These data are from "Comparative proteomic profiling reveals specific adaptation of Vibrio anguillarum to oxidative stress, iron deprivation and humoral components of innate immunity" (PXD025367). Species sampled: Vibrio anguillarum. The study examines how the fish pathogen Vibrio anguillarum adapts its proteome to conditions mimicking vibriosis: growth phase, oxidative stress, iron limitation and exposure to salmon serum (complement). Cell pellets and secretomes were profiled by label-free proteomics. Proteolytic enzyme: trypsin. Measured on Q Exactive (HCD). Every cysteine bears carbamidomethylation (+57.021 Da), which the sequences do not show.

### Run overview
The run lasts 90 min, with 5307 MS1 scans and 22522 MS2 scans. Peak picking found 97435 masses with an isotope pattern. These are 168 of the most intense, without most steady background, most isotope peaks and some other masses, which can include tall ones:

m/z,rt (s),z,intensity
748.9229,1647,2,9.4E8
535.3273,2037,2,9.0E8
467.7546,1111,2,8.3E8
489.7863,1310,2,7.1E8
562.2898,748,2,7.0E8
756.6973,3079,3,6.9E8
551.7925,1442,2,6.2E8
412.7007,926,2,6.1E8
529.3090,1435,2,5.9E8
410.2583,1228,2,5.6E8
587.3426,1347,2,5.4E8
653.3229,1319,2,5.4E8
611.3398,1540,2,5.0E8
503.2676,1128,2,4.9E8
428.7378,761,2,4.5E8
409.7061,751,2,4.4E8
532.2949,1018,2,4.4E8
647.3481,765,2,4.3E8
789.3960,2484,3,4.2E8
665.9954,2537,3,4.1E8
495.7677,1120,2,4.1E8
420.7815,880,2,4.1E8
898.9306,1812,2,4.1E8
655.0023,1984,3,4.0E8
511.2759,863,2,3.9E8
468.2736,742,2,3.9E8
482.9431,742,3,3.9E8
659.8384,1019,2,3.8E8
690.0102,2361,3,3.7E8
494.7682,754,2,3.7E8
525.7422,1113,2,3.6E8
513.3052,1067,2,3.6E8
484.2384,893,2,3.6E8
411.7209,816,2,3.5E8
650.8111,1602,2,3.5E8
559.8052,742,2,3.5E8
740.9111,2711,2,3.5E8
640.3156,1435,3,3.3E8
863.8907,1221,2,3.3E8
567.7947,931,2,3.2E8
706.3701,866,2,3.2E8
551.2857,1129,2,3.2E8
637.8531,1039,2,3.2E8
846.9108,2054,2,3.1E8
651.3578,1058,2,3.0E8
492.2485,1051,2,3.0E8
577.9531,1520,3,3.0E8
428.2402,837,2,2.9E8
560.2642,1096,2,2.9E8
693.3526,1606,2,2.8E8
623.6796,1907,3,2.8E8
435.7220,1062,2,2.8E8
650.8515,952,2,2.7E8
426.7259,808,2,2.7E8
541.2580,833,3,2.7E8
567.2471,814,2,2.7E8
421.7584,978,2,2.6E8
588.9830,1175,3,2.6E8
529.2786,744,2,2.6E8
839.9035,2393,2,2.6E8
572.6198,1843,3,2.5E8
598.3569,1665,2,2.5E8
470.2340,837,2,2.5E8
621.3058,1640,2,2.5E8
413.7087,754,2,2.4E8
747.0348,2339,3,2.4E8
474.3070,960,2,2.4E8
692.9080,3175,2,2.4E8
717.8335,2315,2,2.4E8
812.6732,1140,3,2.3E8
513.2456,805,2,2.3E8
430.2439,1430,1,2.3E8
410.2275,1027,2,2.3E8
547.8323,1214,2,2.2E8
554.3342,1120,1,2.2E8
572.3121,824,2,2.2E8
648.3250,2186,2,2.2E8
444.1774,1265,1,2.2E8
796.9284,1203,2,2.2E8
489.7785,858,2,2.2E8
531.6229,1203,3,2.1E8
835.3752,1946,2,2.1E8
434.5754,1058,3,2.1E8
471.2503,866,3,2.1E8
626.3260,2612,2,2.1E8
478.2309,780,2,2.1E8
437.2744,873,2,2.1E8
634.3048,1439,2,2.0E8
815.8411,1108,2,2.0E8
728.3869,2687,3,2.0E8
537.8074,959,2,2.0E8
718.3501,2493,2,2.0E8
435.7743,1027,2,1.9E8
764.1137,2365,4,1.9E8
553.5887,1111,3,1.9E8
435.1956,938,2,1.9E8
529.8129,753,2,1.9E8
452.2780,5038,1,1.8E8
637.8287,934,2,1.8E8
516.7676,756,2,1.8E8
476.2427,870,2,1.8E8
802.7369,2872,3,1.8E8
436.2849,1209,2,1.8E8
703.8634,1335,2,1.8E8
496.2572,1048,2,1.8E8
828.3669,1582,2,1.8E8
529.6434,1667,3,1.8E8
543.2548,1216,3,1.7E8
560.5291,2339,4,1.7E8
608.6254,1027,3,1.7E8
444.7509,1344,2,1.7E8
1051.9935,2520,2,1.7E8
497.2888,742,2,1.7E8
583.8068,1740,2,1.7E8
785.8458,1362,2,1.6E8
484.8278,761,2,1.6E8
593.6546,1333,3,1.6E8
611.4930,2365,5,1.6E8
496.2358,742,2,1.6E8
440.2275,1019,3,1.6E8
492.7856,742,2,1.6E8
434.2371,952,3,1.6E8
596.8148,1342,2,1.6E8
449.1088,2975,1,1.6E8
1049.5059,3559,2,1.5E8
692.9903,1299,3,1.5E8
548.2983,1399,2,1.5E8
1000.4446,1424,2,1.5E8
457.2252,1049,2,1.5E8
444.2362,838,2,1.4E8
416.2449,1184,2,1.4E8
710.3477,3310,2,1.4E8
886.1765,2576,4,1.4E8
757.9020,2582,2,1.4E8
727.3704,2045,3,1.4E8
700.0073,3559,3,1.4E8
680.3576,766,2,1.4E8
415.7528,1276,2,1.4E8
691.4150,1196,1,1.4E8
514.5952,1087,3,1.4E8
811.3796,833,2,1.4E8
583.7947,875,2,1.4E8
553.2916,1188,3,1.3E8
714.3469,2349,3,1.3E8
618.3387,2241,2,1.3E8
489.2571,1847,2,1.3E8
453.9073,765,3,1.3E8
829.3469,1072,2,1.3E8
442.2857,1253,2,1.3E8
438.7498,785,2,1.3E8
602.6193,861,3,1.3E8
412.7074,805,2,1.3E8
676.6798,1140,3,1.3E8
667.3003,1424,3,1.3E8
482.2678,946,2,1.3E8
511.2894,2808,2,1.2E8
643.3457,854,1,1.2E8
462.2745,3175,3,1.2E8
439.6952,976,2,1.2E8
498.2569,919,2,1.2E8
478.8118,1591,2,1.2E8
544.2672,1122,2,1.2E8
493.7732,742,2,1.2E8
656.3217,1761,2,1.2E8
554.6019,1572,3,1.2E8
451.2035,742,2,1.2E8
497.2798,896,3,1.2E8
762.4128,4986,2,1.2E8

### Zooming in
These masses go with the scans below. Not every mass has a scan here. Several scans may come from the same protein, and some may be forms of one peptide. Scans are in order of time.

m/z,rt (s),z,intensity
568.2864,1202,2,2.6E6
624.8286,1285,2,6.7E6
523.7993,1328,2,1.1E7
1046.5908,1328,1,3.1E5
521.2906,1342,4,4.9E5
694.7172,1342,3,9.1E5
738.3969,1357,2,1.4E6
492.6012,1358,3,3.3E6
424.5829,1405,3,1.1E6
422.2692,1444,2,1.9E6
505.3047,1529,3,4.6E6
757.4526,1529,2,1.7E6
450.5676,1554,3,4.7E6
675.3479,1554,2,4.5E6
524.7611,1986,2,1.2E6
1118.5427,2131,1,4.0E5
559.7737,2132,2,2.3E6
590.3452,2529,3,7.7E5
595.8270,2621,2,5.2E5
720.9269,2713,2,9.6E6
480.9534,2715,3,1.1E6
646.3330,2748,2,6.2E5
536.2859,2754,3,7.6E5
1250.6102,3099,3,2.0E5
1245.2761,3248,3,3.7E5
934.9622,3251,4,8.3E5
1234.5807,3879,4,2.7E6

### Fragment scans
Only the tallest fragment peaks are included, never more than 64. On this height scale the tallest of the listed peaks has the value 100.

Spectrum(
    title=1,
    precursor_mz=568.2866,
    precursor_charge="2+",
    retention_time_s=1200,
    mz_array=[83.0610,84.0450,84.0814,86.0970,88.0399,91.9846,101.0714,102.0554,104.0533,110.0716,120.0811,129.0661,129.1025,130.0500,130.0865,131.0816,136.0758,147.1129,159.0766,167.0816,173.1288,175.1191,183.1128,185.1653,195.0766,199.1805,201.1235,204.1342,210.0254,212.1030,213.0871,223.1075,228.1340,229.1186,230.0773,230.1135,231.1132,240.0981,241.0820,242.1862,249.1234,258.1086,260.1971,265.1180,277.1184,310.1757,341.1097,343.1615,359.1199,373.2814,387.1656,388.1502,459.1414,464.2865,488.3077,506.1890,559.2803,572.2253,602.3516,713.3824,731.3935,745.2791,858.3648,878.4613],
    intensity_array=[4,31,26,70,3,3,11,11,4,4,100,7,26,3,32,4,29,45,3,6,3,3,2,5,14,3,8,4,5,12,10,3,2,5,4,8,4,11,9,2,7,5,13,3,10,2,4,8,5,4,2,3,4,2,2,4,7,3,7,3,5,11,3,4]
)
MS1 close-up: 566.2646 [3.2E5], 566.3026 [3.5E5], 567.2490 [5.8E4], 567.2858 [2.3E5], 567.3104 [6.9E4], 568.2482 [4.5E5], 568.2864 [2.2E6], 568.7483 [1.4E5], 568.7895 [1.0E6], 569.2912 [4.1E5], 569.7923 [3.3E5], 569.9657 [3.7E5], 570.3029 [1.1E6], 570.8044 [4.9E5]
First choice: QEFENDLIK, 0.99
Source protein: Siderophore ABC transporter substrate-binding protein (EAY07_07025, A0AAW4AGX5)
Peak assignments:
mz,ion
84.0450,imm E-H2O
84.0814,imm K-NH3
86.0970,imm L/I
88.0399,imm D
101.0714,a1
102.0554,imm E
120.0811,imm F
129.1025,y1-H2O
130.0865,y1-NH3
147.1129,y1
201.1235,int DL-CO
229.1186,int DL
230.0773,int ND
230.1135,a2
240.0981,b2-H2O
241.0820,b2-NH3
242.1862,y2-H2O
249.1234,int EF-CO
258.1086,b2
260.1971,y2
277.1184,int EF
341.1097,int END-H2O
343.1615,int NDL
359.1199,int END
373.2814,y3
387.1656,b3-H2O
388.1502,b3-NH3
488.3077,y4
506.1890,int FEND
559.2803,precursor-H2O++
602.3516,y5
713.3824,y6-H2O
731.3935,y6
745.2791,b6-H2O
858.3648,b7-H2O
878.4613,y7

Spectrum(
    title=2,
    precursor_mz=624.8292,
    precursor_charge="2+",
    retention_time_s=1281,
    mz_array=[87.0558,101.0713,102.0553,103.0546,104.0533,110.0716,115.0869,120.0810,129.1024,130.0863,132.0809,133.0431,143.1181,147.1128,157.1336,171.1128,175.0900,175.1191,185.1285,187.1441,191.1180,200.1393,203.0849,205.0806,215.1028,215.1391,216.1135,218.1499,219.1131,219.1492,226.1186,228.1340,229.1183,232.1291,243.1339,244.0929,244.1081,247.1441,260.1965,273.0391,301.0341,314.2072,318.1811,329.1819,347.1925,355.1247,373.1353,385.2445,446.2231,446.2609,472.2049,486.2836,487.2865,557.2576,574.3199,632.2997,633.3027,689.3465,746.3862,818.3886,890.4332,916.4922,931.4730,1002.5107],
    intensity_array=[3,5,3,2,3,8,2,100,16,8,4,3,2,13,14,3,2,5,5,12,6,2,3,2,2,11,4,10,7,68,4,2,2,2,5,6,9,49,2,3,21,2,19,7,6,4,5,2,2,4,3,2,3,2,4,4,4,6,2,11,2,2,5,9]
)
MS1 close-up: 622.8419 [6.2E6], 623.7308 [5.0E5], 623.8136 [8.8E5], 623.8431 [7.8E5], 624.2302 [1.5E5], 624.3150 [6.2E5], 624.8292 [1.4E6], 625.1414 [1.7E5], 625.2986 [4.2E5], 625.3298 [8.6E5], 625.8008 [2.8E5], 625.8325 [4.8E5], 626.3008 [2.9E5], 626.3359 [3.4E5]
First choice: VFAIEDQVEAK, 0.99
Source protein: Siderophore ABC transporter substrate-binding protein (EAY07_07025, A0AAW4AGX5)
Peak assignments:
mz,ion
101.0713,imm Q
102.0553,imm E
120.0810,imm F
129.1024,y1-H2O
130.0863,y1-NH3
147.1128,y1
157.1336,int AI-CO
185.1285,int AI
191.1180,int FA-CO
200.1393,y2-H2O
215.1391,int IE-CO
218.1499,y2
219.1131,int FA
219.1492,a2
228.1340,int QV
229.1183,int VE
243.1339,int IE
244.0929,int DQ
247.1441,b2
318.1811,b3
329.1819,y3-H2O
347.1925,y3
355.1247,int EDQ-H2O
373.1353,int EDQ
446.2609,y4
472.2049,int EDQV
574.3199,y5
689.3465,y6
818.3886,y7
931.4730,y8
1002.5107,y9

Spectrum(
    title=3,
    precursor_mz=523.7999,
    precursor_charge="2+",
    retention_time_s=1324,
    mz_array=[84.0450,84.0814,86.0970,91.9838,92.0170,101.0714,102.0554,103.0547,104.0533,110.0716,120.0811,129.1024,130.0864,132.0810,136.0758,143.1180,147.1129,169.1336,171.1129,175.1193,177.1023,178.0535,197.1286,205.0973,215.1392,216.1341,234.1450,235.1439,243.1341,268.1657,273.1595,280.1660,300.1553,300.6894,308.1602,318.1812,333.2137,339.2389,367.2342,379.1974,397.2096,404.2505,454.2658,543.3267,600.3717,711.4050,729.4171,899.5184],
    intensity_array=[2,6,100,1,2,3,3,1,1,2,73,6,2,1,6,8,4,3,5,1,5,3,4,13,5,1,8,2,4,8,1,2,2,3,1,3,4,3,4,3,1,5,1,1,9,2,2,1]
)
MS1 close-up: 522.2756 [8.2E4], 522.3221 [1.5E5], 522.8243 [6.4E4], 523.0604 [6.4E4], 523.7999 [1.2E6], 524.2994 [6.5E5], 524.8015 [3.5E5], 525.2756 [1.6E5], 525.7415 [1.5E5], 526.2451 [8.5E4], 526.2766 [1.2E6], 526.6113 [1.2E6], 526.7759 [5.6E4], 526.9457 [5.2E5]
First choice: FGIEPVAVSK, 0.99
Source protein: Siderophore ABC transporter substrate-binding protein (EAY07_07025, A0AAW4AGX5)
Peak assignments:
mz,ion
84.0450,imm E-H2O
84.0814,imm K-NH3
86.0970,imm L/I
102.0554,imm E
120.0811,imm F
129.1024,y1-H2O
130.0864,y1-NH3
143.1180,int GI-CO
147.1129,y1
169.1336,int PV-CO
171.1129,int GI
177.1023,a2
197.1286,int PV
205.0973,b2
215.1392,int IE-CO
216.1341,y2-H2O
234.1450,y2
243.1341,int IE
268.1657,int PVA
300.1553,int GIE
300.6894,y6++
318.1812,b3
333.2137,y3
367.2342,int PVAV
397.2096,int GIEP
404.2505,y4
454.2658,int PVAVS
600.3717,y6
711.4050,y7-H2O
729.4171,y7
899.5184,y9

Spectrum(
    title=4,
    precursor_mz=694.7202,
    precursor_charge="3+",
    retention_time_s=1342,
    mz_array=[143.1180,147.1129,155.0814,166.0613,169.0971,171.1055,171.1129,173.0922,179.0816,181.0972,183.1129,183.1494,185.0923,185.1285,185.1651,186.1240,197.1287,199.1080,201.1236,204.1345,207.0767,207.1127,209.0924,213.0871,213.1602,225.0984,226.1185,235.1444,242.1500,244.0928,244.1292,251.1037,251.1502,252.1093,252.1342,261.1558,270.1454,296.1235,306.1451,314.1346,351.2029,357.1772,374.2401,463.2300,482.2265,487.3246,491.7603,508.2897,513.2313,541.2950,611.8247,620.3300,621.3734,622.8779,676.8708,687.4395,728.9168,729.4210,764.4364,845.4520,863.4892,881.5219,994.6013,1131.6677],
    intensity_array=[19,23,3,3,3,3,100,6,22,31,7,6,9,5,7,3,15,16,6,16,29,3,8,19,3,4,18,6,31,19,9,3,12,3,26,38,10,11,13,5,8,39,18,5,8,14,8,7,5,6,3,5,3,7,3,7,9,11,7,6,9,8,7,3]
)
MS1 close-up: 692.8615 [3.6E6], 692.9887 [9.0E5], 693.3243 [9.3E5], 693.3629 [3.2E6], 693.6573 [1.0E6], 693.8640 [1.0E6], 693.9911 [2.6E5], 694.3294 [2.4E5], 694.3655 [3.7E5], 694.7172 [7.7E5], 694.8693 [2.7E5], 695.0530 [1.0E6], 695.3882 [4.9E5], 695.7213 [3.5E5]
First choice: LGADPTAPDIHLGHTVILNK, 0.99
Source protein: Tyrosine--tRNA ligase (tyrS, A0A289G9C1)
Peak assignments:
mz,ion
143.1180,a2
147.1129,y1
155.0814,int TA-H2O
169.0971,int AP
171.1129,b2
173.0922,int TA
181.0972,int PT-H2O
183.1129,int TV-H2O
185.0923,int DP-CO
185.1651,int VI-CO
199.1080,int PT
201.1236,int TV
213.0871,int DP
213.1602,int VI
242.1500,b3
244.0928,int GAD
244.1292,y2-NH3
251.1502,int IH
252.1342,int PTA-H2O
261.1558,y2
270.1454,int PTA
296.1235,int DPT-H2O
314.1346,int DPT
357.1772,b4
374.2401,y3
463.2300,int PDIH
482.2265,int PTAPD
487.3246,y4
622.8779,y11++
687.4395,y6
728.9168,y13++
729.4210,y13++ isotope
764.4364,y14++
863.4892,y16++
881.5219,y8
994.6013,y9
1131.6677,y10

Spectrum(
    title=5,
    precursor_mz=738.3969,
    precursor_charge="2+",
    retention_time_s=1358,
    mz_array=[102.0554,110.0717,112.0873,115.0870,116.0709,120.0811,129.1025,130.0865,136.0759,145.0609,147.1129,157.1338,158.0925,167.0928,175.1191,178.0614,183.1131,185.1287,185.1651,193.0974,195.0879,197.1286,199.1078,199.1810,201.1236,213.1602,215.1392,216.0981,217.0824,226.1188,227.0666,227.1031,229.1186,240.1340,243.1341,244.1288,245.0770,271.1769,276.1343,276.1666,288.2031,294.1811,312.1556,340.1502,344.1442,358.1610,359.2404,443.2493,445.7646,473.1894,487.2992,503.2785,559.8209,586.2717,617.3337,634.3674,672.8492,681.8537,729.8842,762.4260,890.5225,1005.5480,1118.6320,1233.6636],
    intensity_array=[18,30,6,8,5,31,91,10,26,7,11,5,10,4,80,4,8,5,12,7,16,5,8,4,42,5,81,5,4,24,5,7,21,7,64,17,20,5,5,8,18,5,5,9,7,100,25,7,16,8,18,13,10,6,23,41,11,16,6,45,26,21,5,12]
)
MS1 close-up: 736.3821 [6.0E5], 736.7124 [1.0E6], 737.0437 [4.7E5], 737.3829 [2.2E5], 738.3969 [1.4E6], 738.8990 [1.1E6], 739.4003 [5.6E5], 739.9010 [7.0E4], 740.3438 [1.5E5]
First choice: IEDLDKQFQALR, 0.99
Source protein: Siderophore ABC transporter substrate-binding protein (EAY07_07025, A0AAW4AGX5)
Peak assignments:
mz,ion
102.0554,imm E
112.0873,imm R-NH3
120.0811,imm F
157.1338,int AL-CO
158.0925,y1-NH3
175.1191,y1
185.1287,int AL
201.1236,int DL-CO
215.1392,a2
217.0824,int ED-CO
227.0666,int ED-H2O
229.1186,int DL
243.1341,b2
244.1288,int DK
245.0770,int ED
271.1769,y2-NH3
276.1343,int QF
288.2031,y2
340.1502,b3-H2O
344.1442,int DLD
358.1610,b3
359.2404,y3
445.7646,y7++
473.1894,int EDLD
487.2992,y4
503.2785,y8++
559.8209,y9++
586.2717,b5
617.3337,y10++
634.3674,y5
672.8492,y11-H2O++
681.8537,y11++
729.8842,precursor-NH3++
762.4260,y6
890.5225,y7
1005.5480,y8
1118.6320,y9
1233.6636,y10

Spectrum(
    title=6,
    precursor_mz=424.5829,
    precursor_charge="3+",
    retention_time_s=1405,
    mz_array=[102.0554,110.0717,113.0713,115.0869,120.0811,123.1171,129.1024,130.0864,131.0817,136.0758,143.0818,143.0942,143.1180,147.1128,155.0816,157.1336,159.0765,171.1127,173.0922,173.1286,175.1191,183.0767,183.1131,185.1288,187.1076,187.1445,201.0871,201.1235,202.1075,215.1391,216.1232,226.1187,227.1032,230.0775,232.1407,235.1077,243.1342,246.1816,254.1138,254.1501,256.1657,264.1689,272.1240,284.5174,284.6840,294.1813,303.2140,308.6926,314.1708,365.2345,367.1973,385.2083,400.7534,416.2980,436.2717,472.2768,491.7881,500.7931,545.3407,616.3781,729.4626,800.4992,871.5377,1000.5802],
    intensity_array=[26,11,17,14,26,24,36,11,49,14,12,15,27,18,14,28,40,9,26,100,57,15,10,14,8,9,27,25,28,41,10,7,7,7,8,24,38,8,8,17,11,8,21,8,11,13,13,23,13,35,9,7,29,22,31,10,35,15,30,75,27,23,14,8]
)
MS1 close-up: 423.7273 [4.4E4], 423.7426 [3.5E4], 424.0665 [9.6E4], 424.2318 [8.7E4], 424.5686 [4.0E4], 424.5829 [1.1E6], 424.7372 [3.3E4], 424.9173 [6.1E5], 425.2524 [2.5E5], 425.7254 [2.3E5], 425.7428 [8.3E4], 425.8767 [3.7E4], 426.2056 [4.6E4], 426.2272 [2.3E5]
First choice: ASIEAALAEIKR, 0.99
Source protein: Tyrosine--tRNA ligase (tyrS, A0A289G9C1)
Peak assignments:
mz,ion
102.0554,imm E
131.0817,a2
159.0765,b2
175.1191,y1
254.1138,int EAA-H2O
254.1501,b3-H2O
256.1657,int AAL
264.1689,y4-H2O++
272.1240,int EAA
303.2140,y2
308.6926,y5++
314.1708,int IEA
365.2345,y6++
385.2083,int IEAA
400.7534,y7++
416.2980,y3
436.2717,y8++
491.7881,y9-H2O++
500.7931,y9++
545.3407,y4
616.3781,y5
729.4626,y6
800.4992,y7
871.5377,y8
1000.5802,y9

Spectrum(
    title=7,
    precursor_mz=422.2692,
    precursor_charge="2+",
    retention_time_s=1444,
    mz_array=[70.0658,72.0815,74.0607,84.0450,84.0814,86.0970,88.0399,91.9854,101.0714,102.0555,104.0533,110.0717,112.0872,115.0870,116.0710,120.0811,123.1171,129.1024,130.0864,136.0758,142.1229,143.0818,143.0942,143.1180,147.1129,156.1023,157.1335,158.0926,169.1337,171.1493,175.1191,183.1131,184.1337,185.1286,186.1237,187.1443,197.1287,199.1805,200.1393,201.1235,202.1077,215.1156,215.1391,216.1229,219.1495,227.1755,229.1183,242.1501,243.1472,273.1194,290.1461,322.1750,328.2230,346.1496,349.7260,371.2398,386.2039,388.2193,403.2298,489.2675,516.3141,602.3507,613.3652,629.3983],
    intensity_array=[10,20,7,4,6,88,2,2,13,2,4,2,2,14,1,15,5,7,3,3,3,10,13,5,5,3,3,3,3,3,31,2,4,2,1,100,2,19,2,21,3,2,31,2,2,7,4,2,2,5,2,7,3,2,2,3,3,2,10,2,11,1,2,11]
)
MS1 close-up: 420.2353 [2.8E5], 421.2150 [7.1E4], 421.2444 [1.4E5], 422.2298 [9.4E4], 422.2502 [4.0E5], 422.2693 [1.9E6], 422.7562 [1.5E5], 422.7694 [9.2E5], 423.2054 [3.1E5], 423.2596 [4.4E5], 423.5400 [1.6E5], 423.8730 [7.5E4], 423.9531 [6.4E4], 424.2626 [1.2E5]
First choice: TLLIIDR, 0.99
Source protein: Siderophore ABC transporter substrate-binding protein (EAY07_07025, A0AAW4AGX5)
Peak assignments:
mz,ion
74.0607,a1
86.0970,imm L/I
88.0399,imm D
112.0872,imm R-NH3
158.0926,y1-NH3
175.1191,y1
187.1443,a2
197.1287,b2-H2O
199.1805,int LL-CO
201.1235,int ID-CO
215.1391,b2
227.1755,int LL
229.1183,int ID
273.1194,y2-NH3
290.1461,y2
328.2230,b3
386.2039,y3-NH3
403.2298,y3
516.3141,y4
629.3983,y5

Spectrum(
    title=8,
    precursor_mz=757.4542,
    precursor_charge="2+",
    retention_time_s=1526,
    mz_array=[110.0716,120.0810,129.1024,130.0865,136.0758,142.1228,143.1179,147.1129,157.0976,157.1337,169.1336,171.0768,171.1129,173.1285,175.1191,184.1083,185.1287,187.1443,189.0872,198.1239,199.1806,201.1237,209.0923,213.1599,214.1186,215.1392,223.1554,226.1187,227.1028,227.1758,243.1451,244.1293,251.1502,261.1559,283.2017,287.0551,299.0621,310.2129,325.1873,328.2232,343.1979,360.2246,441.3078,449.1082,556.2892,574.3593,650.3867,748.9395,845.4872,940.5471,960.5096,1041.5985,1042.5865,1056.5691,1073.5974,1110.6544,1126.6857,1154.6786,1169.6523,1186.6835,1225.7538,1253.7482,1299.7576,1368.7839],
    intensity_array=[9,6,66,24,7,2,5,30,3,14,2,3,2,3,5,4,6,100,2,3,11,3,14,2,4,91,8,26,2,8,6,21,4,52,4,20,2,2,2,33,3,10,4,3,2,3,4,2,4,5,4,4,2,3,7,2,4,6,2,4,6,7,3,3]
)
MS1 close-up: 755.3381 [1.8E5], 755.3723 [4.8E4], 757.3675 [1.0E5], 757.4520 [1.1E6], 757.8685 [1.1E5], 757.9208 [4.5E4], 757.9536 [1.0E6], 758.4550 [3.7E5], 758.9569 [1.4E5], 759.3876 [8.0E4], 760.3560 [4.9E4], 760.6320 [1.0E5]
Compared with scan 7, this peptide measures about 670.37 Da heavier. The peaks in common include scan 7's b2 and b3. Moved by the same mass: that scan's y1 to 845.4872 (y7 here), y2 to 960.5096 (y8 here), y3 to 1073.5974 (y9 here), y4 to 1186.6835 (y10 here), y5 to 1299.7576 (y11 here).
First choice: TLLIIDRDTLVNK, 0.99
Source protein: Siderophore ABC transporter substrate-binding protein (EAY07_07025, A0AAW4AGX5)
Peak assignments:
mz,ion
129.1024,y1-H2O
130.0865,y1-NH3
147.1129,y1
187.1443,a2
199.1806,int LL-CO
213.1599,int LV
214.1186,int VN
215.1392,b2
227.1758,int LL
243.1451,y2-H2O
244.1293,y2-NH3
261.1559,y2
310.2129,b3-H2O
328.2232,b3
343.1979,y3-NH3
360.2246,y3
441.3078,b4
574.3593,y5
650.3867,y11++
748.9395,precursor-NH3++
845.4872,y7
940.5471,b8
960.5096,y8
1041.5985,b9
1056.5691,y9-NH3
1073.5974,y9
1126.6857,a10
1154.6786,b10
1169.6523,y10-NH3
1186.6835,y10
1225.7538,a11
1253.7482,b11
1299.7576,y11

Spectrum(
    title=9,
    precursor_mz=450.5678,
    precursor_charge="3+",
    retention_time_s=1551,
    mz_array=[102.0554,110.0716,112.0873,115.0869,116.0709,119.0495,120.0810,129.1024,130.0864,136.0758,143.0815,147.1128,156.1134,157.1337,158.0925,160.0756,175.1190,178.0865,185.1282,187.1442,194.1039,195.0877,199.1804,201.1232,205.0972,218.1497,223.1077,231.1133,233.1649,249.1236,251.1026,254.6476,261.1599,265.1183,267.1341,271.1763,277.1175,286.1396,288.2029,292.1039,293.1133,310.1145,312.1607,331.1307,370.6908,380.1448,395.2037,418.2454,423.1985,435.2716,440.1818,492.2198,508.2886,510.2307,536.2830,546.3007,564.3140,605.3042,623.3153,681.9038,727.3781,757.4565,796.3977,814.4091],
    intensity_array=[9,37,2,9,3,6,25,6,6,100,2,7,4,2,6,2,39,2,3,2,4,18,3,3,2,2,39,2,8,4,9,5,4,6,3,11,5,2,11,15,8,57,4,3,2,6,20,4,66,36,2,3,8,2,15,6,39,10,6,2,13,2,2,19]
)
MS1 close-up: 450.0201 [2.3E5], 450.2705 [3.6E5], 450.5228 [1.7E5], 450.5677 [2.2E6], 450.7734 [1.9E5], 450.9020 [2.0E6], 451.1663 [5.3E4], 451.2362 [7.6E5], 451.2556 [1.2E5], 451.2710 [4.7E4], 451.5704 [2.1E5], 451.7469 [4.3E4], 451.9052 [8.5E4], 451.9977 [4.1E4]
First choice: HGDLISYEFIR, 0.99
Source protein: Siderophore ABC transporter substrate-binding protein (EAY07_07025, A0AAW4AGX5)
Peak assignments:
mz,ion
102.0554,imm E
110.0716,imm H
112.0873,imm R-NH3
120.0810,imm F
136.0758,imm Y
158.0925,y1-NH3
175.1190,y1
195.0877,b2
201.1232,int IS
223.1077,int SY-CO
233.1649,int FI-CO
249.1236,int EF-CO
251.1026,int SY
261.1599,int FI
265.1183,int YE-CO
271.1763,y2-NH3
277.1175,int EF
286.1396,int GDL
288.2029,y2
292.1039,b3-H2O
293.1133,int YE
310.1145,b3
312.1607,b6++
380.1448,int SYE
395.2037,a4
418.2454,y3-NH3
423.1985,b4
435.2716,y3
440.1818,int YEF
508.2886,a5
536.2830,b5
546.3007,y4-H2O
564.3140,y4
605.3042,b6-H2O
623.3153,b6
727.3781,y5
796.3977,y6-H2O
814.4091,y6

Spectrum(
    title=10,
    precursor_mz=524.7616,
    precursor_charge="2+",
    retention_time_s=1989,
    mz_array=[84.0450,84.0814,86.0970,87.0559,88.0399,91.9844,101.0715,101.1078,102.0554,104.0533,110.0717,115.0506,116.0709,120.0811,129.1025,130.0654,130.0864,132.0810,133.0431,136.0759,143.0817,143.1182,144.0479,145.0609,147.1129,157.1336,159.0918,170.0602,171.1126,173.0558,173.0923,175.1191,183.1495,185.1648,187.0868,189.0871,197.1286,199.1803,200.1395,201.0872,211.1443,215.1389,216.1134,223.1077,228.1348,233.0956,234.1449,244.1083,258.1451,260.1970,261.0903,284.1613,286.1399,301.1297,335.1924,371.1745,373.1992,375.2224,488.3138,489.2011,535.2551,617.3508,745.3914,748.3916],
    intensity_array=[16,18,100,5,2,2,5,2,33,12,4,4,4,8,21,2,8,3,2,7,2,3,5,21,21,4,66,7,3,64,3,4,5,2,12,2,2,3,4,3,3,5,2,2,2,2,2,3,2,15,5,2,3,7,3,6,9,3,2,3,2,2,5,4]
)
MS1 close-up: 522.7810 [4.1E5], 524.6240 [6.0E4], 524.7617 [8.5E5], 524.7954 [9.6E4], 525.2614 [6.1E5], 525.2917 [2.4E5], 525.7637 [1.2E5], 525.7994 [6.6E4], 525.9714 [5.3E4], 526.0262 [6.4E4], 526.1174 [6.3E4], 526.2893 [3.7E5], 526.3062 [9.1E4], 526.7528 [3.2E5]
First choice: GGWMELDLK, 0.99
Source protein: Pseudouridine synthase (rluB, A0A289G9J9)
Peak assignments:
mz,ion
84.0450,imm E-H2O
84.0814,imm K-NH3
86.0970,imm L/I
87.0559,a2
88.0399,imm D
101.1078,imm K
102.0554,imm E
104.0533,imm M
115.0506,b2
129.1025,y1-H2O
130.0864,y1-NH3
147.1129,y1
159.0918,imm W
216.1134,int GW-CO
233.0956,int ME-CO
244.1083,int GW
260.1970,y2
261.0903,int ME
301.1297,b3
375.2224,y3
489.2011,int MELD
617.3508,y5
748.3916,y6

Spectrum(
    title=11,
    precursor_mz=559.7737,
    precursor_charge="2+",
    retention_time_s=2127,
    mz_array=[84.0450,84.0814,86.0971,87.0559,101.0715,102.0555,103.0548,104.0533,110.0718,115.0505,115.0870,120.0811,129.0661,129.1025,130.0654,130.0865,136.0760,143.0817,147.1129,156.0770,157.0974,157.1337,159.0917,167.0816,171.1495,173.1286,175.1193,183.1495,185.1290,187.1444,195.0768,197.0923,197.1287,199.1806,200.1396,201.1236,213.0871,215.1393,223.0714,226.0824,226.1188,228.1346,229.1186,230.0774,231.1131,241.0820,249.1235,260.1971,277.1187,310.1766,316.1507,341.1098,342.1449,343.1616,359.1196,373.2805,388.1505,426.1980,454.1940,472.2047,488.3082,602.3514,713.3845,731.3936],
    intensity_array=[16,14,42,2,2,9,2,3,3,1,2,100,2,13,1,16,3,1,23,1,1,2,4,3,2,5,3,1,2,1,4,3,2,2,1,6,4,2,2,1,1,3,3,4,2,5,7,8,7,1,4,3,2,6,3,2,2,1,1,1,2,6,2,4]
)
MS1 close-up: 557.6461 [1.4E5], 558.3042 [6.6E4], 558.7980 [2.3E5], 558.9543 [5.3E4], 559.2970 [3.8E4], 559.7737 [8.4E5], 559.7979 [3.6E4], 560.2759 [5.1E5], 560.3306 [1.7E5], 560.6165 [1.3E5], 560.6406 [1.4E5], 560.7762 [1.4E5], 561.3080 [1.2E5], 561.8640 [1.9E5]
Relative to scan 1, the neutral mass is about 17.03 Da lighter. The peaks in common include scan 1's y1, y2, y3, y4, y5 and y6. Moved by the same mass: scan 1's b2 to 241.0820.
First choice: (pyro)-QEFENDLIK, 0.99
Source protein: Siderophore ABC transporter substrate-binding protein (EAY07_07025, A0AAW4AGX5)
Peak assignments:
mz,ion
84.0450,a1
84.0814,imm K-NH3
86.0971,imm L/I
87.0559,imm N
101.0715,imm Q
102.0555,imm E
120.0811,imm F
129.1025,y1-H2O
130.0865,y1-NH3
147.1129,y1
201.1236,int DL-CO
213.0871,a2
223.0714,b2-H2O
229.1186,int DL
230.0774,int ND
241.0820,b2
249.1235,int EF-CO
260.1971,y2
277.1187,int EF
341.1098,int END-H2O
343.1616,int NDL
359.1196,int END
373.2805,y3
388.1505,b3
472.2047,int ENDL
488.3082,y4
602.3514,y5
713.3845,y6-H2O
731.3936,y6

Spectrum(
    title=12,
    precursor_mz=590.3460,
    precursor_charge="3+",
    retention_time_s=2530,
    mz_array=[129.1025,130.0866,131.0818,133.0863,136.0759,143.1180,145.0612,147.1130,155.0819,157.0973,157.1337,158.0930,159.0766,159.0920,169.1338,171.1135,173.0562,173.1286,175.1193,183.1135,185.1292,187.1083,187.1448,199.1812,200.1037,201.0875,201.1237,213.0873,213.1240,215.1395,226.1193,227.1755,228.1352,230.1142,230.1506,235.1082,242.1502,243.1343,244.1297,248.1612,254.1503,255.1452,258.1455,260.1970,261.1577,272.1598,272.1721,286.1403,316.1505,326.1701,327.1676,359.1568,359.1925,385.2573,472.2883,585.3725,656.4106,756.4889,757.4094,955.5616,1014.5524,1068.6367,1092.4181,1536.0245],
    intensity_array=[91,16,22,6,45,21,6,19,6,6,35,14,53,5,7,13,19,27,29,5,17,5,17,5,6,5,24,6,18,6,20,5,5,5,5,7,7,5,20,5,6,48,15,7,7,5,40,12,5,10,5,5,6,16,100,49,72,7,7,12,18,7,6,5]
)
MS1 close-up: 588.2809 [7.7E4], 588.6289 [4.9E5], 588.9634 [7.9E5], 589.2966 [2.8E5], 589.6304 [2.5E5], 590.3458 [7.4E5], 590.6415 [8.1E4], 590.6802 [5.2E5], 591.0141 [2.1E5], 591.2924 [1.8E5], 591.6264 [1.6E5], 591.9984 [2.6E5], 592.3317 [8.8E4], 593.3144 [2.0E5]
First choice: TGVSLDKIEAVALSIPR, 0.99
Source protein: DUF1499 domain-containing protein (DYL72_04525, A0A241NIH9)
Peak assignments:
mz,ion
129.1025,int GV-CO
131.0818,a2
143.1180,int AV-CO
157.0973,int GV
157.1337,int AL-CO
158.0930,y1-NH3
159.0766,b2
171.1135,int AV
173.1286,int SL-CO
175.1193,y1
183.1135,int SL-H2O
185.1292,int AL
187.1083,int VS
201.0875,int EA
201.1237,int SL
215.1395,int IE-CO
228.1352,y4-NH3++
230.1506,a3
242.1502,int AVA
243.1343,int IE
244.1297,int DK
254.1503,int ALS-H2O
255.1452,y2-NH3
258.1455,b3
272.1598,int ALS
272.1721,y2
316.1505,int SLD
327.1676,b4-H2O
385.2573,y3
472.2883,y4
585.3725,y5
656.4106,y6
955.5616,y9
1014.5524,b10
1068.6367,y10

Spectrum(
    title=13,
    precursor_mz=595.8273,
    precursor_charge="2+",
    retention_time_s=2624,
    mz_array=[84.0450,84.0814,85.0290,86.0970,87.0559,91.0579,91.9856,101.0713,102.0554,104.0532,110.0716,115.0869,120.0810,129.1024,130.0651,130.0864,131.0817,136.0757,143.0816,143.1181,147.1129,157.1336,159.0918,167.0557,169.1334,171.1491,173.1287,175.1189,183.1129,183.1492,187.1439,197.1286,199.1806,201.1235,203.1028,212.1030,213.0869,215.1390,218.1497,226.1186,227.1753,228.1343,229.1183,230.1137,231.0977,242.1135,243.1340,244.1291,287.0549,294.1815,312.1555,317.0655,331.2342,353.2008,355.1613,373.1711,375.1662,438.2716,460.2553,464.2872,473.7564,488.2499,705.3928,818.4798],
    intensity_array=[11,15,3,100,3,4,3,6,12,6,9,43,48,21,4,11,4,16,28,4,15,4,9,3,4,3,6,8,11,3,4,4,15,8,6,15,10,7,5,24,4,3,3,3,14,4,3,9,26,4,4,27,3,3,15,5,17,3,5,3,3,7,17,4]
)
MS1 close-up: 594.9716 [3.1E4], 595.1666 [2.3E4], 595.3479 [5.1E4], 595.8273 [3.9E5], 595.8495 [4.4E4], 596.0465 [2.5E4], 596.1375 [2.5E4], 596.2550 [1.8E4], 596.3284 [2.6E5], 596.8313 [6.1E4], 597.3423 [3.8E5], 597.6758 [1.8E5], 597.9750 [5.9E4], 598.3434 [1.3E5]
First choice: (carb)-VTELPNYLAK, 0.90
Source protein: Siderophore ABC transporter substrate-binding protein (EAY07_07025, A0AAW4AGX5)
Peak assignments:
mz,ion
84.0450,imm E-H2O
84.0814,imm K-NH3
86.0970,imm L/I
87.0559,imm N
102.0554,imm E
115.0869,a1
129.1024,y1-H2O
130.0864,y1-NH3
136.0757,imm Y
143.0816,b1
147.1129,y1
201.1235,y2-NH3
203.1028,int TE-CO
212.1030,int PN
213.0869,int TE-H2O
215.1390,int EL-CO
218.1497,y2
226.1186,b2-H2O
231.0977,int TE
243.1340,int EL
244.1291,b2
331.2342,y3
353.2008,y6++
355.1613,b3-H2O
373.1711,b3
375.1662,int PNY
488.2499,int LPNY
705.3928,y6
818.4798,y7

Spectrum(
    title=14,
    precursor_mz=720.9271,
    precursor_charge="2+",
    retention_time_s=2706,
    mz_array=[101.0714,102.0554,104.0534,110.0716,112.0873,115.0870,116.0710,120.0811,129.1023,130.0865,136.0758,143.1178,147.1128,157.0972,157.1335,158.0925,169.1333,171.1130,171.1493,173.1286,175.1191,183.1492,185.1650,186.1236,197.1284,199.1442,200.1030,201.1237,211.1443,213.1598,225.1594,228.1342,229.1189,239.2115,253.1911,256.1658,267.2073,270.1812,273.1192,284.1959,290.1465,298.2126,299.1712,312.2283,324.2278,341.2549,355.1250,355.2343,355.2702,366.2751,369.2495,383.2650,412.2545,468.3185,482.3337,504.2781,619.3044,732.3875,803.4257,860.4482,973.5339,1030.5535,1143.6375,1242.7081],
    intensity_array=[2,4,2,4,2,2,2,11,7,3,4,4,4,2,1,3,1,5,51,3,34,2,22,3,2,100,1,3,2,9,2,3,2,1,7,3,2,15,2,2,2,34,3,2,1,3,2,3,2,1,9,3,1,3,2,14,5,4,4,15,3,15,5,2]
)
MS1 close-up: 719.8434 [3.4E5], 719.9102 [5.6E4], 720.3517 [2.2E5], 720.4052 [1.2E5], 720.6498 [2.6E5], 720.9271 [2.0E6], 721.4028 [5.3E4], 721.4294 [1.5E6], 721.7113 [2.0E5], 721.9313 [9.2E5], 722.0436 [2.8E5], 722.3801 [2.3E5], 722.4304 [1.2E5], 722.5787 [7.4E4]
First choice: VVVIGLGALDTLDR, 0.99
Source protein: Siderophore ABC transporter substrate-binding protein (EAY07_07025, A0AAW4AGX5)
Peak assignments:
mz,ion
112.0873,imm R-NH3
143.1178,int IG-CO
158.0925,y1-NH3
171.1130,int IG
171.1493,a2
175.1191,y1
185.1650,int VI-CO
199.1442,b2
201.1237,int LD-CO
213.1598,int VI
228.1342,int GLG
229.1189,int LD
270.1812,int VIG
273.1192,y2-NH3
284.1959,int IGL
290.1465,y2
298.2126,b3
299.1712,int GLGA
312.2283,int VVI
355.2343,int LGAL
369.2495,int VVIG
383.2650,int VIGL
468.3185,b5
504.2781,y4
619.3044,y5
732.3875,y6
803.4257,y7
860.4482,y8
973.5339,y9
1030.5535,y10
1143.6375,y11
1242.7081,y12

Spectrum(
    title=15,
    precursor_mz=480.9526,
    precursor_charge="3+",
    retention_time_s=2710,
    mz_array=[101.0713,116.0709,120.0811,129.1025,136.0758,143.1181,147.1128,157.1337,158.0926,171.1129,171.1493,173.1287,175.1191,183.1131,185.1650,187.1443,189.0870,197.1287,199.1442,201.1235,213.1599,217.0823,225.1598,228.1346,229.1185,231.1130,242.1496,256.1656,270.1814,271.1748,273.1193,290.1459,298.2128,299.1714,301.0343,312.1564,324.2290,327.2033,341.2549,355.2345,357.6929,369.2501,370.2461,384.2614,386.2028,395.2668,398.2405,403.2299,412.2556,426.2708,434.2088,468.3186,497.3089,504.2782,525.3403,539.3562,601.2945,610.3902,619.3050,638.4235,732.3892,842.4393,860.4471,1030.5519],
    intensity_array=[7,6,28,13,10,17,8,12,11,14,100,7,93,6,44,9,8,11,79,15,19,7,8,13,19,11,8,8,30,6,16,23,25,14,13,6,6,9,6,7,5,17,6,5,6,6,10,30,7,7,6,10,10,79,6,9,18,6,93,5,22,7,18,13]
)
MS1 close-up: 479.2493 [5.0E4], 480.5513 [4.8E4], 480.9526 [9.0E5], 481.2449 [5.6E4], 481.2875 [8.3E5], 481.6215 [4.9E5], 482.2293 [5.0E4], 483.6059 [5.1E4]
The same neutral mass as scan 14, at another charge and at about the same time. Shared peaks include scan 14's b5, y1, y2, y4, y5, y6, y8 and y10.
First choice: VVVIGLGALDTLDR, 0.99
Source protein: Siderophore ABC transporter substrate-binding protein (EAY07_07025, A0AAW4AGX5)
Peak assignments:
mz,ion
143.1181,int IG-CO
158.0926,y1-NH3
171.1129,int IG
171.1493,a2
175.1191,y1
185.1650,int VI-CO
189.0870,int DT-CO
199.1442,b2
201.1235,int LD-CO
213.1599,int VI
217.0823,int DT
228.1346,int GLG
229.1185,int LD
242.1496,int LGA
270.1814,int VIG
273.1193,y2-NH3
290.1459,y2
298.2128,b3
299.1714,int GLGA
355.2345,int LGAL
357.6929,y6-H2O++
369.2501,int VVIG
386.2028,y3-NH3
403.2299,y3
468.3186,b5
504.2782,y4
601.2945,y5-H2O
619.3050,y5
638.4235,b7
732.3892,y6
842.4393,y8-H2O
860.4471,y8
1030.5519,y10

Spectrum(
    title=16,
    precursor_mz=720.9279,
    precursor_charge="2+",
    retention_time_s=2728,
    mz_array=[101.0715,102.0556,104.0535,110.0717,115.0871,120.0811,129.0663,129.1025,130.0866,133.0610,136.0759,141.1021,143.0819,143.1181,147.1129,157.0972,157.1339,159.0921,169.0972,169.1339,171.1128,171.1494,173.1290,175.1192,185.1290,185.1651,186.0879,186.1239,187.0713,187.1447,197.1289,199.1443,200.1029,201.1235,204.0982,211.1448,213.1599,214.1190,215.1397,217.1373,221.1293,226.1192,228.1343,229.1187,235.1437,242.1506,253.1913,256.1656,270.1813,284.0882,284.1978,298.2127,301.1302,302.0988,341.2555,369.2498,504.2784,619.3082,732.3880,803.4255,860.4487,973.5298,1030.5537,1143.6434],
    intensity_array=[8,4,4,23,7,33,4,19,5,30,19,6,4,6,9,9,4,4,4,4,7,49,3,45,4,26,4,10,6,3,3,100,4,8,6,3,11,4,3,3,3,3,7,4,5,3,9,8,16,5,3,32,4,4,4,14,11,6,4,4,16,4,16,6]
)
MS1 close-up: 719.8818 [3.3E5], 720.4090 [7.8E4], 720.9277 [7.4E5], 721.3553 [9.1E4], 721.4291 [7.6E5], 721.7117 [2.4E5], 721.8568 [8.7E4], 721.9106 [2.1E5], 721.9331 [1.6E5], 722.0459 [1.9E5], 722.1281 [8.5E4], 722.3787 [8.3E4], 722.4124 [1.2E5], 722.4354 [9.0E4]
Same precursor as scan 14 and at about the same time. The peaks in common include that scan's y4, y5, y6, y7, y8, y9, y10 and y11.
First choice: VVVIGLGALDTLDR, 0.99
Source protein: Siderophore ABC transporter substrate-binding protein (EAY07_07025, A0AAW4AGX5)
Peak assignments:
mz,ion
101.0715,int GA-CO
129.0663,int GA
143.1181,int IG-CO
157.1339,int AL-CO
171.1128,int IG
171.1494,a2
175.1192,y1
185.1290,int AL
185.1651,int VI-CO
187.1447,int TL-CO
197.1289,int TL-H2O
199.1443,b2
201.1235,int LD-CO
213.1599,int VI
215.1397,int TL
228.1343,int GLG
229.1187,int LD
242.1506,int LGA
270.1813,int VIG
284.1978,int IGL
298.2127,b3
369.2498,int VVIG
504.2784,y4
619.3082,y5
732.3880,y6
803.4255,y7
860.4487,y8
973.5298,y9
1030.5537,y10
1143.6434,y11

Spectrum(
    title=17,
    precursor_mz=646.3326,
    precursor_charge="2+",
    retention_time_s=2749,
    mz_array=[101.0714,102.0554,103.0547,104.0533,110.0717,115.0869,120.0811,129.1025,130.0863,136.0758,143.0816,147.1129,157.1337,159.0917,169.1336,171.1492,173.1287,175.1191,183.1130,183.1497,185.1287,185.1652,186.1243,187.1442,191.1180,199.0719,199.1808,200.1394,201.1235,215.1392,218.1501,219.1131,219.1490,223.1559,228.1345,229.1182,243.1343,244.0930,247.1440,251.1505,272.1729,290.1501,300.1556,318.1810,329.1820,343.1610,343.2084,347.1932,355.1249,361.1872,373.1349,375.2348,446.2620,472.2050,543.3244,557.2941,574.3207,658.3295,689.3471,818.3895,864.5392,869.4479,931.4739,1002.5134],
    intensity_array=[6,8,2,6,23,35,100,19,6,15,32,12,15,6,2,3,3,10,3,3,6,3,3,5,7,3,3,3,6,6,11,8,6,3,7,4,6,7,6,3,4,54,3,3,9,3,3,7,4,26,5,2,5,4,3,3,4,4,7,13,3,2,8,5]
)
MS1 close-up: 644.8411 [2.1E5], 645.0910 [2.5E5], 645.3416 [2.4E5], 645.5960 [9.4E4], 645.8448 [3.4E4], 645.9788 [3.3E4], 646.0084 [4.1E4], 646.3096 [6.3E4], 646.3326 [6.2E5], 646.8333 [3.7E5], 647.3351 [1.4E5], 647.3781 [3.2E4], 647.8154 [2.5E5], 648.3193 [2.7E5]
Against scan 2, the neutral mass is about 43.01 Da heavier. Shared peaks include that scan's y2, y3, y4, y5, y6, y7, y8 and y9. Moved by the same mass: scan 2's b2 to 290.1501, b3 to 361.1872.
First choice: (carb)-VFAIEDQVEAK, 0.85
Source protein: Siderophore ABC transporter substrate-binding protein (EAY07_07025, A0AAW4AGX5)
Peak assignments:
mz,ion
101.0714,imm Q
102.0554,imm E
115.0869,a1
120.0811,imm F
129.1025,y1-H2O
130.0863,y1-NH3
143.0816,b1
147.1129,y1
157.1337,int AI-CO
185.1287,int AI
191.1180,int FA-CO
200.1394,y2-H2O
201.1235,y2-NH3
215.1392,int IE-CO
218.1501,y2
219.1131,int FA
228.1345,int QV
229.1182,int VE
243.1343,int IE
244.0930,int DQ
290.1501,b2
300.1556,int VEA
329.1820,y3-H2O
343.1610,int DQV
347.1932,y3
355.1249,int EDQ-H2O
361.1872,b3
373.1349,int EDQ
446.2620,y4
472.2050,int EDQV
557.2941,y5-NH3
574.3207,y5
689.3471,y6
818.3895,y7
931.4739,y8
1002.5134,y9

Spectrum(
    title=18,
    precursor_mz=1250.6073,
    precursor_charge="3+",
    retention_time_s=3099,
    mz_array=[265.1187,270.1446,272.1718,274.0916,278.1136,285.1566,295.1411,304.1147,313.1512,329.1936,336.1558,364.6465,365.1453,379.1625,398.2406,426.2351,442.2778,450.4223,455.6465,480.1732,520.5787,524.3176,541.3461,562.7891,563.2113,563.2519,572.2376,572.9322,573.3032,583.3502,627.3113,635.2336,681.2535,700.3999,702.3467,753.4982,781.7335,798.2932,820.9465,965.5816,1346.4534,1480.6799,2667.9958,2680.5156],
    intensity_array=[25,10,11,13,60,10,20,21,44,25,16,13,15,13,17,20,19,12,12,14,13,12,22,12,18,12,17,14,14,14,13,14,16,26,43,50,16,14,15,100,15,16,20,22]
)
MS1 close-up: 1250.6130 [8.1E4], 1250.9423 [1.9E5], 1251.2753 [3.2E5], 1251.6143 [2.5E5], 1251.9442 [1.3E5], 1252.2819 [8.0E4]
First choice: YNSDTYAPAGSLFEPDFETIYM(ox)QKPDVIVIGPR, 0.90
Source protein: Siderophore ABC transporter substrate-binding protein (EAY07_07025, A0AAW4AGX5)
Peak assignments:
mz,ion
272.1718,y2
278.1136,b2
304.1147,int SDT
313.1512,int PAGS
329.1936,y3
336.1558,int TYA
365.1453,b3
426.2351,int PAGSL
442.2778,y4
480.1732,b4
524.3176,y5-NH3
541.3461,y5
563.2113,b5-H2O
573.3032,int PAGSLF
753.4982,y7
798.2932,b7-NH3
965.5816,y9

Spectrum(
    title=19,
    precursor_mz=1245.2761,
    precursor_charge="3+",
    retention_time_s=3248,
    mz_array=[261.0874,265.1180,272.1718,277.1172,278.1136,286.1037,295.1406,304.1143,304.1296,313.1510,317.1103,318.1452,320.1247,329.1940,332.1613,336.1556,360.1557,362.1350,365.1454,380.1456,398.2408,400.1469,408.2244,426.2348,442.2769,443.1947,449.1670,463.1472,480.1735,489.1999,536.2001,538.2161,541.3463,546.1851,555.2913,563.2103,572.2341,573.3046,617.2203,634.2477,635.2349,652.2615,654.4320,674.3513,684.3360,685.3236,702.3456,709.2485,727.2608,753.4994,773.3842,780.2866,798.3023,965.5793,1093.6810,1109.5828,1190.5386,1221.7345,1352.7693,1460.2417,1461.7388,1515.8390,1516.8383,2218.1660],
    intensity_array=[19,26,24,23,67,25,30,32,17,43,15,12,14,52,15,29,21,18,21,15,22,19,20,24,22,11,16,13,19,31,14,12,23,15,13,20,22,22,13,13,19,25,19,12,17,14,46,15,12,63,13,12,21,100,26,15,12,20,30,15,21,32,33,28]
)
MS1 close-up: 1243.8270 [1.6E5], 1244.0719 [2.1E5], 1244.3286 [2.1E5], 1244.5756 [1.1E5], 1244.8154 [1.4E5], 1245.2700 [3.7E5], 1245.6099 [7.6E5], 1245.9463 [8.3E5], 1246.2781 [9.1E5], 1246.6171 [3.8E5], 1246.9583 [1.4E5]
Against scan 18, the neutral mass is about 15.99 Da lighter. Shared peaks include scan 18's b3, b4, y2, y3, y4, y5, y7 and y9.
First choice: YNSDTYAPAGSLFEPDFETIYMQKPDVIVIGPR, 0.95
Source protein: Siderophore ABC transporter substrate-binding protein (EAY07_07025, A0AAW4AGX5)
Peak assignments:
mz,ion
261.0874,b2-NH3
265.1180,int TY
272.1718,y2
277.1172,int FE
278.1136,b2
286.1037,int SDT-H2O
304.1143,int SDT
313.1510,int PAGS
317.1103,int NSD
318.1452,int TYA-H2O
329.1940,y3
332.1613,int YAP
336.1556,int TYA
360.1557,int PDF
362.1350,int DTY-H2O
365.1454,b3
380.1456,int DTY
426.2348,int PAGSL
442.2769,y4
463.1472,b4-NH3
480.1735,b4
489.1999,int FEPD
541.3463,y5
563.2103,b5-H2O
573.3046,int PAGSLF
654.4320,y6
727.2608,b6-NH3
753.4994,y7
798.3023,b7-NH3
965.5793,y9
1093.6810,y10
1109.5828,y19++
1221.7345,y11
1352.7693,y12
1460.2417,y26++
1515.8390,y13
1516.8383,y13 isotope
2218.1660,y19

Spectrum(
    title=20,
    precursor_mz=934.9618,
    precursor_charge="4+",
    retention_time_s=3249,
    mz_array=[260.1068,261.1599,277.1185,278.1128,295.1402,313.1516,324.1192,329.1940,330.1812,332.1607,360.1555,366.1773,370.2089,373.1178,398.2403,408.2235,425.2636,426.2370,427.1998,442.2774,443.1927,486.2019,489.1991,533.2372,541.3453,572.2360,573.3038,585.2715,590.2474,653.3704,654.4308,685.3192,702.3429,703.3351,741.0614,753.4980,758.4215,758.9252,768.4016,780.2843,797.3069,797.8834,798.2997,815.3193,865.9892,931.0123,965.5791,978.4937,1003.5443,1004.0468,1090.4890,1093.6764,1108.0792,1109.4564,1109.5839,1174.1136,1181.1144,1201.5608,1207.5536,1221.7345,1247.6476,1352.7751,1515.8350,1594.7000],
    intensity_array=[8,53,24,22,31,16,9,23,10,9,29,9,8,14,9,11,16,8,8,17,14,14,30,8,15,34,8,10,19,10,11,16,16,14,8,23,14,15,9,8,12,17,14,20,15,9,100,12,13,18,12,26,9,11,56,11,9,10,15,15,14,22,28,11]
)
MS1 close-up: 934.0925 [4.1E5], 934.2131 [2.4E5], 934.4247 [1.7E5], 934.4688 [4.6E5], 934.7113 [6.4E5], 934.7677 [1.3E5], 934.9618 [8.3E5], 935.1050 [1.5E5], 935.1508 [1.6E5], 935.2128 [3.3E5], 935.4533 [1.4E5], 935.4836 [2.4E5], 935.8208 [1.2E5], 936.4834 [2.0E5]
First choice: YNSDTYAPAGSLFEPDFETIYMQKPDVIVIGPR with an M+3 precursor, 0.99
Source protein: Siderophore ABC transporter substrate-binding protein (EAY07_07025, A0AAW4AGX5)
Peak assignments:
mz,ion
260.1068,b2-H2O
261.1599,int LF
277.1185,int FE
278.1128,b2
313.1516,int PAGS
329.1940,y3
332.1607,int YAP
360.1555,int PDF
426.2370,int PAGSL
442.2774,y4
489.1991,int FEPD
541.3453,y5
573.3038,int PAGSLF
590.2474,int PDFET
654.4308,y6
703.3351,int PDFETI
753.4980,y7
758.4215,y13++
758.9252,y13++ isotope
797.3069,b7-H2O
798.2997,b7-NH3
815.3193,b7
965.5791,y9
1003.5443,y17++
1004.0468,y17++ isotope
1093.6764,y10
1109.4564,b11-H2O
1109.5839,y19++
1174.1136,y20++
1221.7345,y11
1247.6476,y21++
1352.7751,y12
1515.8350,y13

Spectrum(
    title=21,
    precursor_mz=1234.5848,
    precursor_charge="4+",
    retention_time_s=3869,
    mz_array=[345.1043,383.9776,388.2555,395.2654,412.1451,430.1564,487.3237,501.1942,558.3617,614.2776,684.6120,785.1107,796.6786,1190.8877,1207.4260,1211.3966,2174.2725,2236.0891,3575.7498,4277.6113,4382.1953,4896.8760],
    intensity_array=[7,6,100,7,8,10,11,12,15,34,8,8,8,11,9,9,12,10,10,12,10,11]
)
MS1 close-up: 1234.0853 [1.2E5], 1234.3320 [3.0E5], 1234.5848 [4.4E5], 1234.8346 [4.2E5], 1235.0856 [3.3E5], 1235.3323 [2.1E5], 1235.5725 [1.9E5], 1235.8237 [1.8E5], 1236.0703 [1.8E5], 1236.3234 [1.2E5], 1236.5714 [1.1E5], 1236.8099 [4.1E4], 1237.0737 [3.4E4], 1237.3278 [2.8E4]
First choice: no reliable match

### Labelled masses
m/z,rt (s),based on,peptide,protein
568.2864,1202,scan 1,QEFENDLIK,Siderophore ABC transporter substrate-binding protein (A0AAW4AGX5)
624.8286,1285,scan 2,VFAIEDQVEAK,Siderophore ABC transporter substrate-binding protein (A0AAW4AGX5)
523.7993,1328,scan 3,FGIEPVAVSK,Siderophore ABC transporter substrate-binding protein (A0AAW4AGX5)
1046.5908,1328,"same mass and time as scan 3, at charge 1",FGIEPVAVSK,Siderophore ABC transporter substrate-binding protein (A0AAW4AGX5)
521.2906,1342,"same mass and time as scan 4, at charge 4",LGADPTAPDIHLGHTVILNK,tyrS
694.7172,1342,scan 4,LGADPTAPDIHLGHTVILNK,tyrS
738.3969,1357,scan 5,IEDLDKQFQALR,Siderophore ABC transporter substrate-binding protein (A0AAW4AGX5)
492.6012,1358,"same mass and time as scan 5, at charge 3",IEDLDKQFQALR,Siderophore ABC transporter substrate-binding protein (A0AAW4AGX5)
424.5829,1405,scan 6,ASIEAALAEIKR,tyrS
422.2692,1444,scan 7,TLLIIDR,Siderophore ABC transporter substrate-binding protein (A0AAW4AGX5)
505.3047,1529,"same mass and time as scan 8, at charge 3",TLLIIDRDTLVNK,Siderophore ABC transporter substrate-binding protein (A0AAW4AGX5)
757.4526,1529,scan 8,TLLIIDRDTLVNK,Siderophore ABC transporter substrate-binding protein (A0AAW4AGX5)
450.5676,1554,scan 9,HGDLISYEFIR,Siderophore ABC transporter substrate-binding protein (A0AAW4AGX5)
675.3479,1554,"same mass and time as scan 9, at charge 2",HGDLISYEFIR,Siderophore ABC transporter substrate-binding protein (A0AAW4AGX5)
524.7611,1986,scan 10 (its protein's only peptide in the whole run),GGWMELDLK,rluB (rests on one peptide)
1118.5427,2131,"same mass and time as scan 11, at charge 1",(pyro)-QEFENDLIK,Siderophore ABC transporter substrate-binding protein (A0AAW4AGX5)
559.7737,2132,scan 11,(pyro)-QEFENDLIK,Siderophore ABC transporter substrate-binding protein (A0AAW4AGX5)
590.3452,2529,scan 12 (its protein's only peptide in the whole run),TGVSLDKIEAVALSIPR,DUF1499 domain-containing protein (A0A241NIH9) (rests on one peptide)
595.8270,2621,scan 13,(carb)-VTELPNYLAK,Siderophore ABC transporter substrate-binding protein (A0AAW4AGX5)
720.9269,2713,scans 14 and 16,VVVIGLGALDTLDR,Siderophore ABC transporter substrate-binding protein (A0AAW4AGX5)
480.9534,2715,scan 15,VVVIGLGALDTLDR,Siderophore ABC transporter substrate-binding protein (A0AAW4AGX5)
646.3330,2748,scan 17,(carb)-VFAIEDQVEAK,Siderophore ABC transporter substrate-binding protein (A0AAW4AGX5)
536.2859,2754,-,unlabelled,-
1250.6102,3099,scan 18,YNSDTYAPAGSLFEPDFETIYM(ox)QKPDVIVIGPR,Siderophore ABC transporter substrate-binding protein (A0AAW4AGX5)
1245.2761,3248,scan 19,YNSDTYAPAGSLFEPDFETIYMQKPDVIVIGPR,Siderophore ABC transporter substrate-binding protein (A0AAW4AGX5)
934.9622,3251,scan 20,YNSDTYAPAGSLFEPDFETIYMQKPDVIVIGPR with an M+3 precursor,Siderophore ABC transporter substrate-binding protein (A0AAW4AGX5)
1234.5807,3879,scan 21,unlabelled,-

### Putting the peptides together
- Scans 1, 2, 3, 5, 7, 8, 9, 11, 13, 14, 15, 16, 17, 18, 19 and 20: 10 peptides of Siderophore ABC transporter substrate-binding protein (EAY07_07025, A0AAW4AGX5). These scans cover residues 45-111, 150-172, 222-232, 238-250 and 257-265 of its 307 residues.
- Scans 4 and 6: 2 peptides of Tyrosine--tRNA ligase (tyrS, A0A289G9C1). These scans cover residues 2-13 and 38-57 of its 395 residues.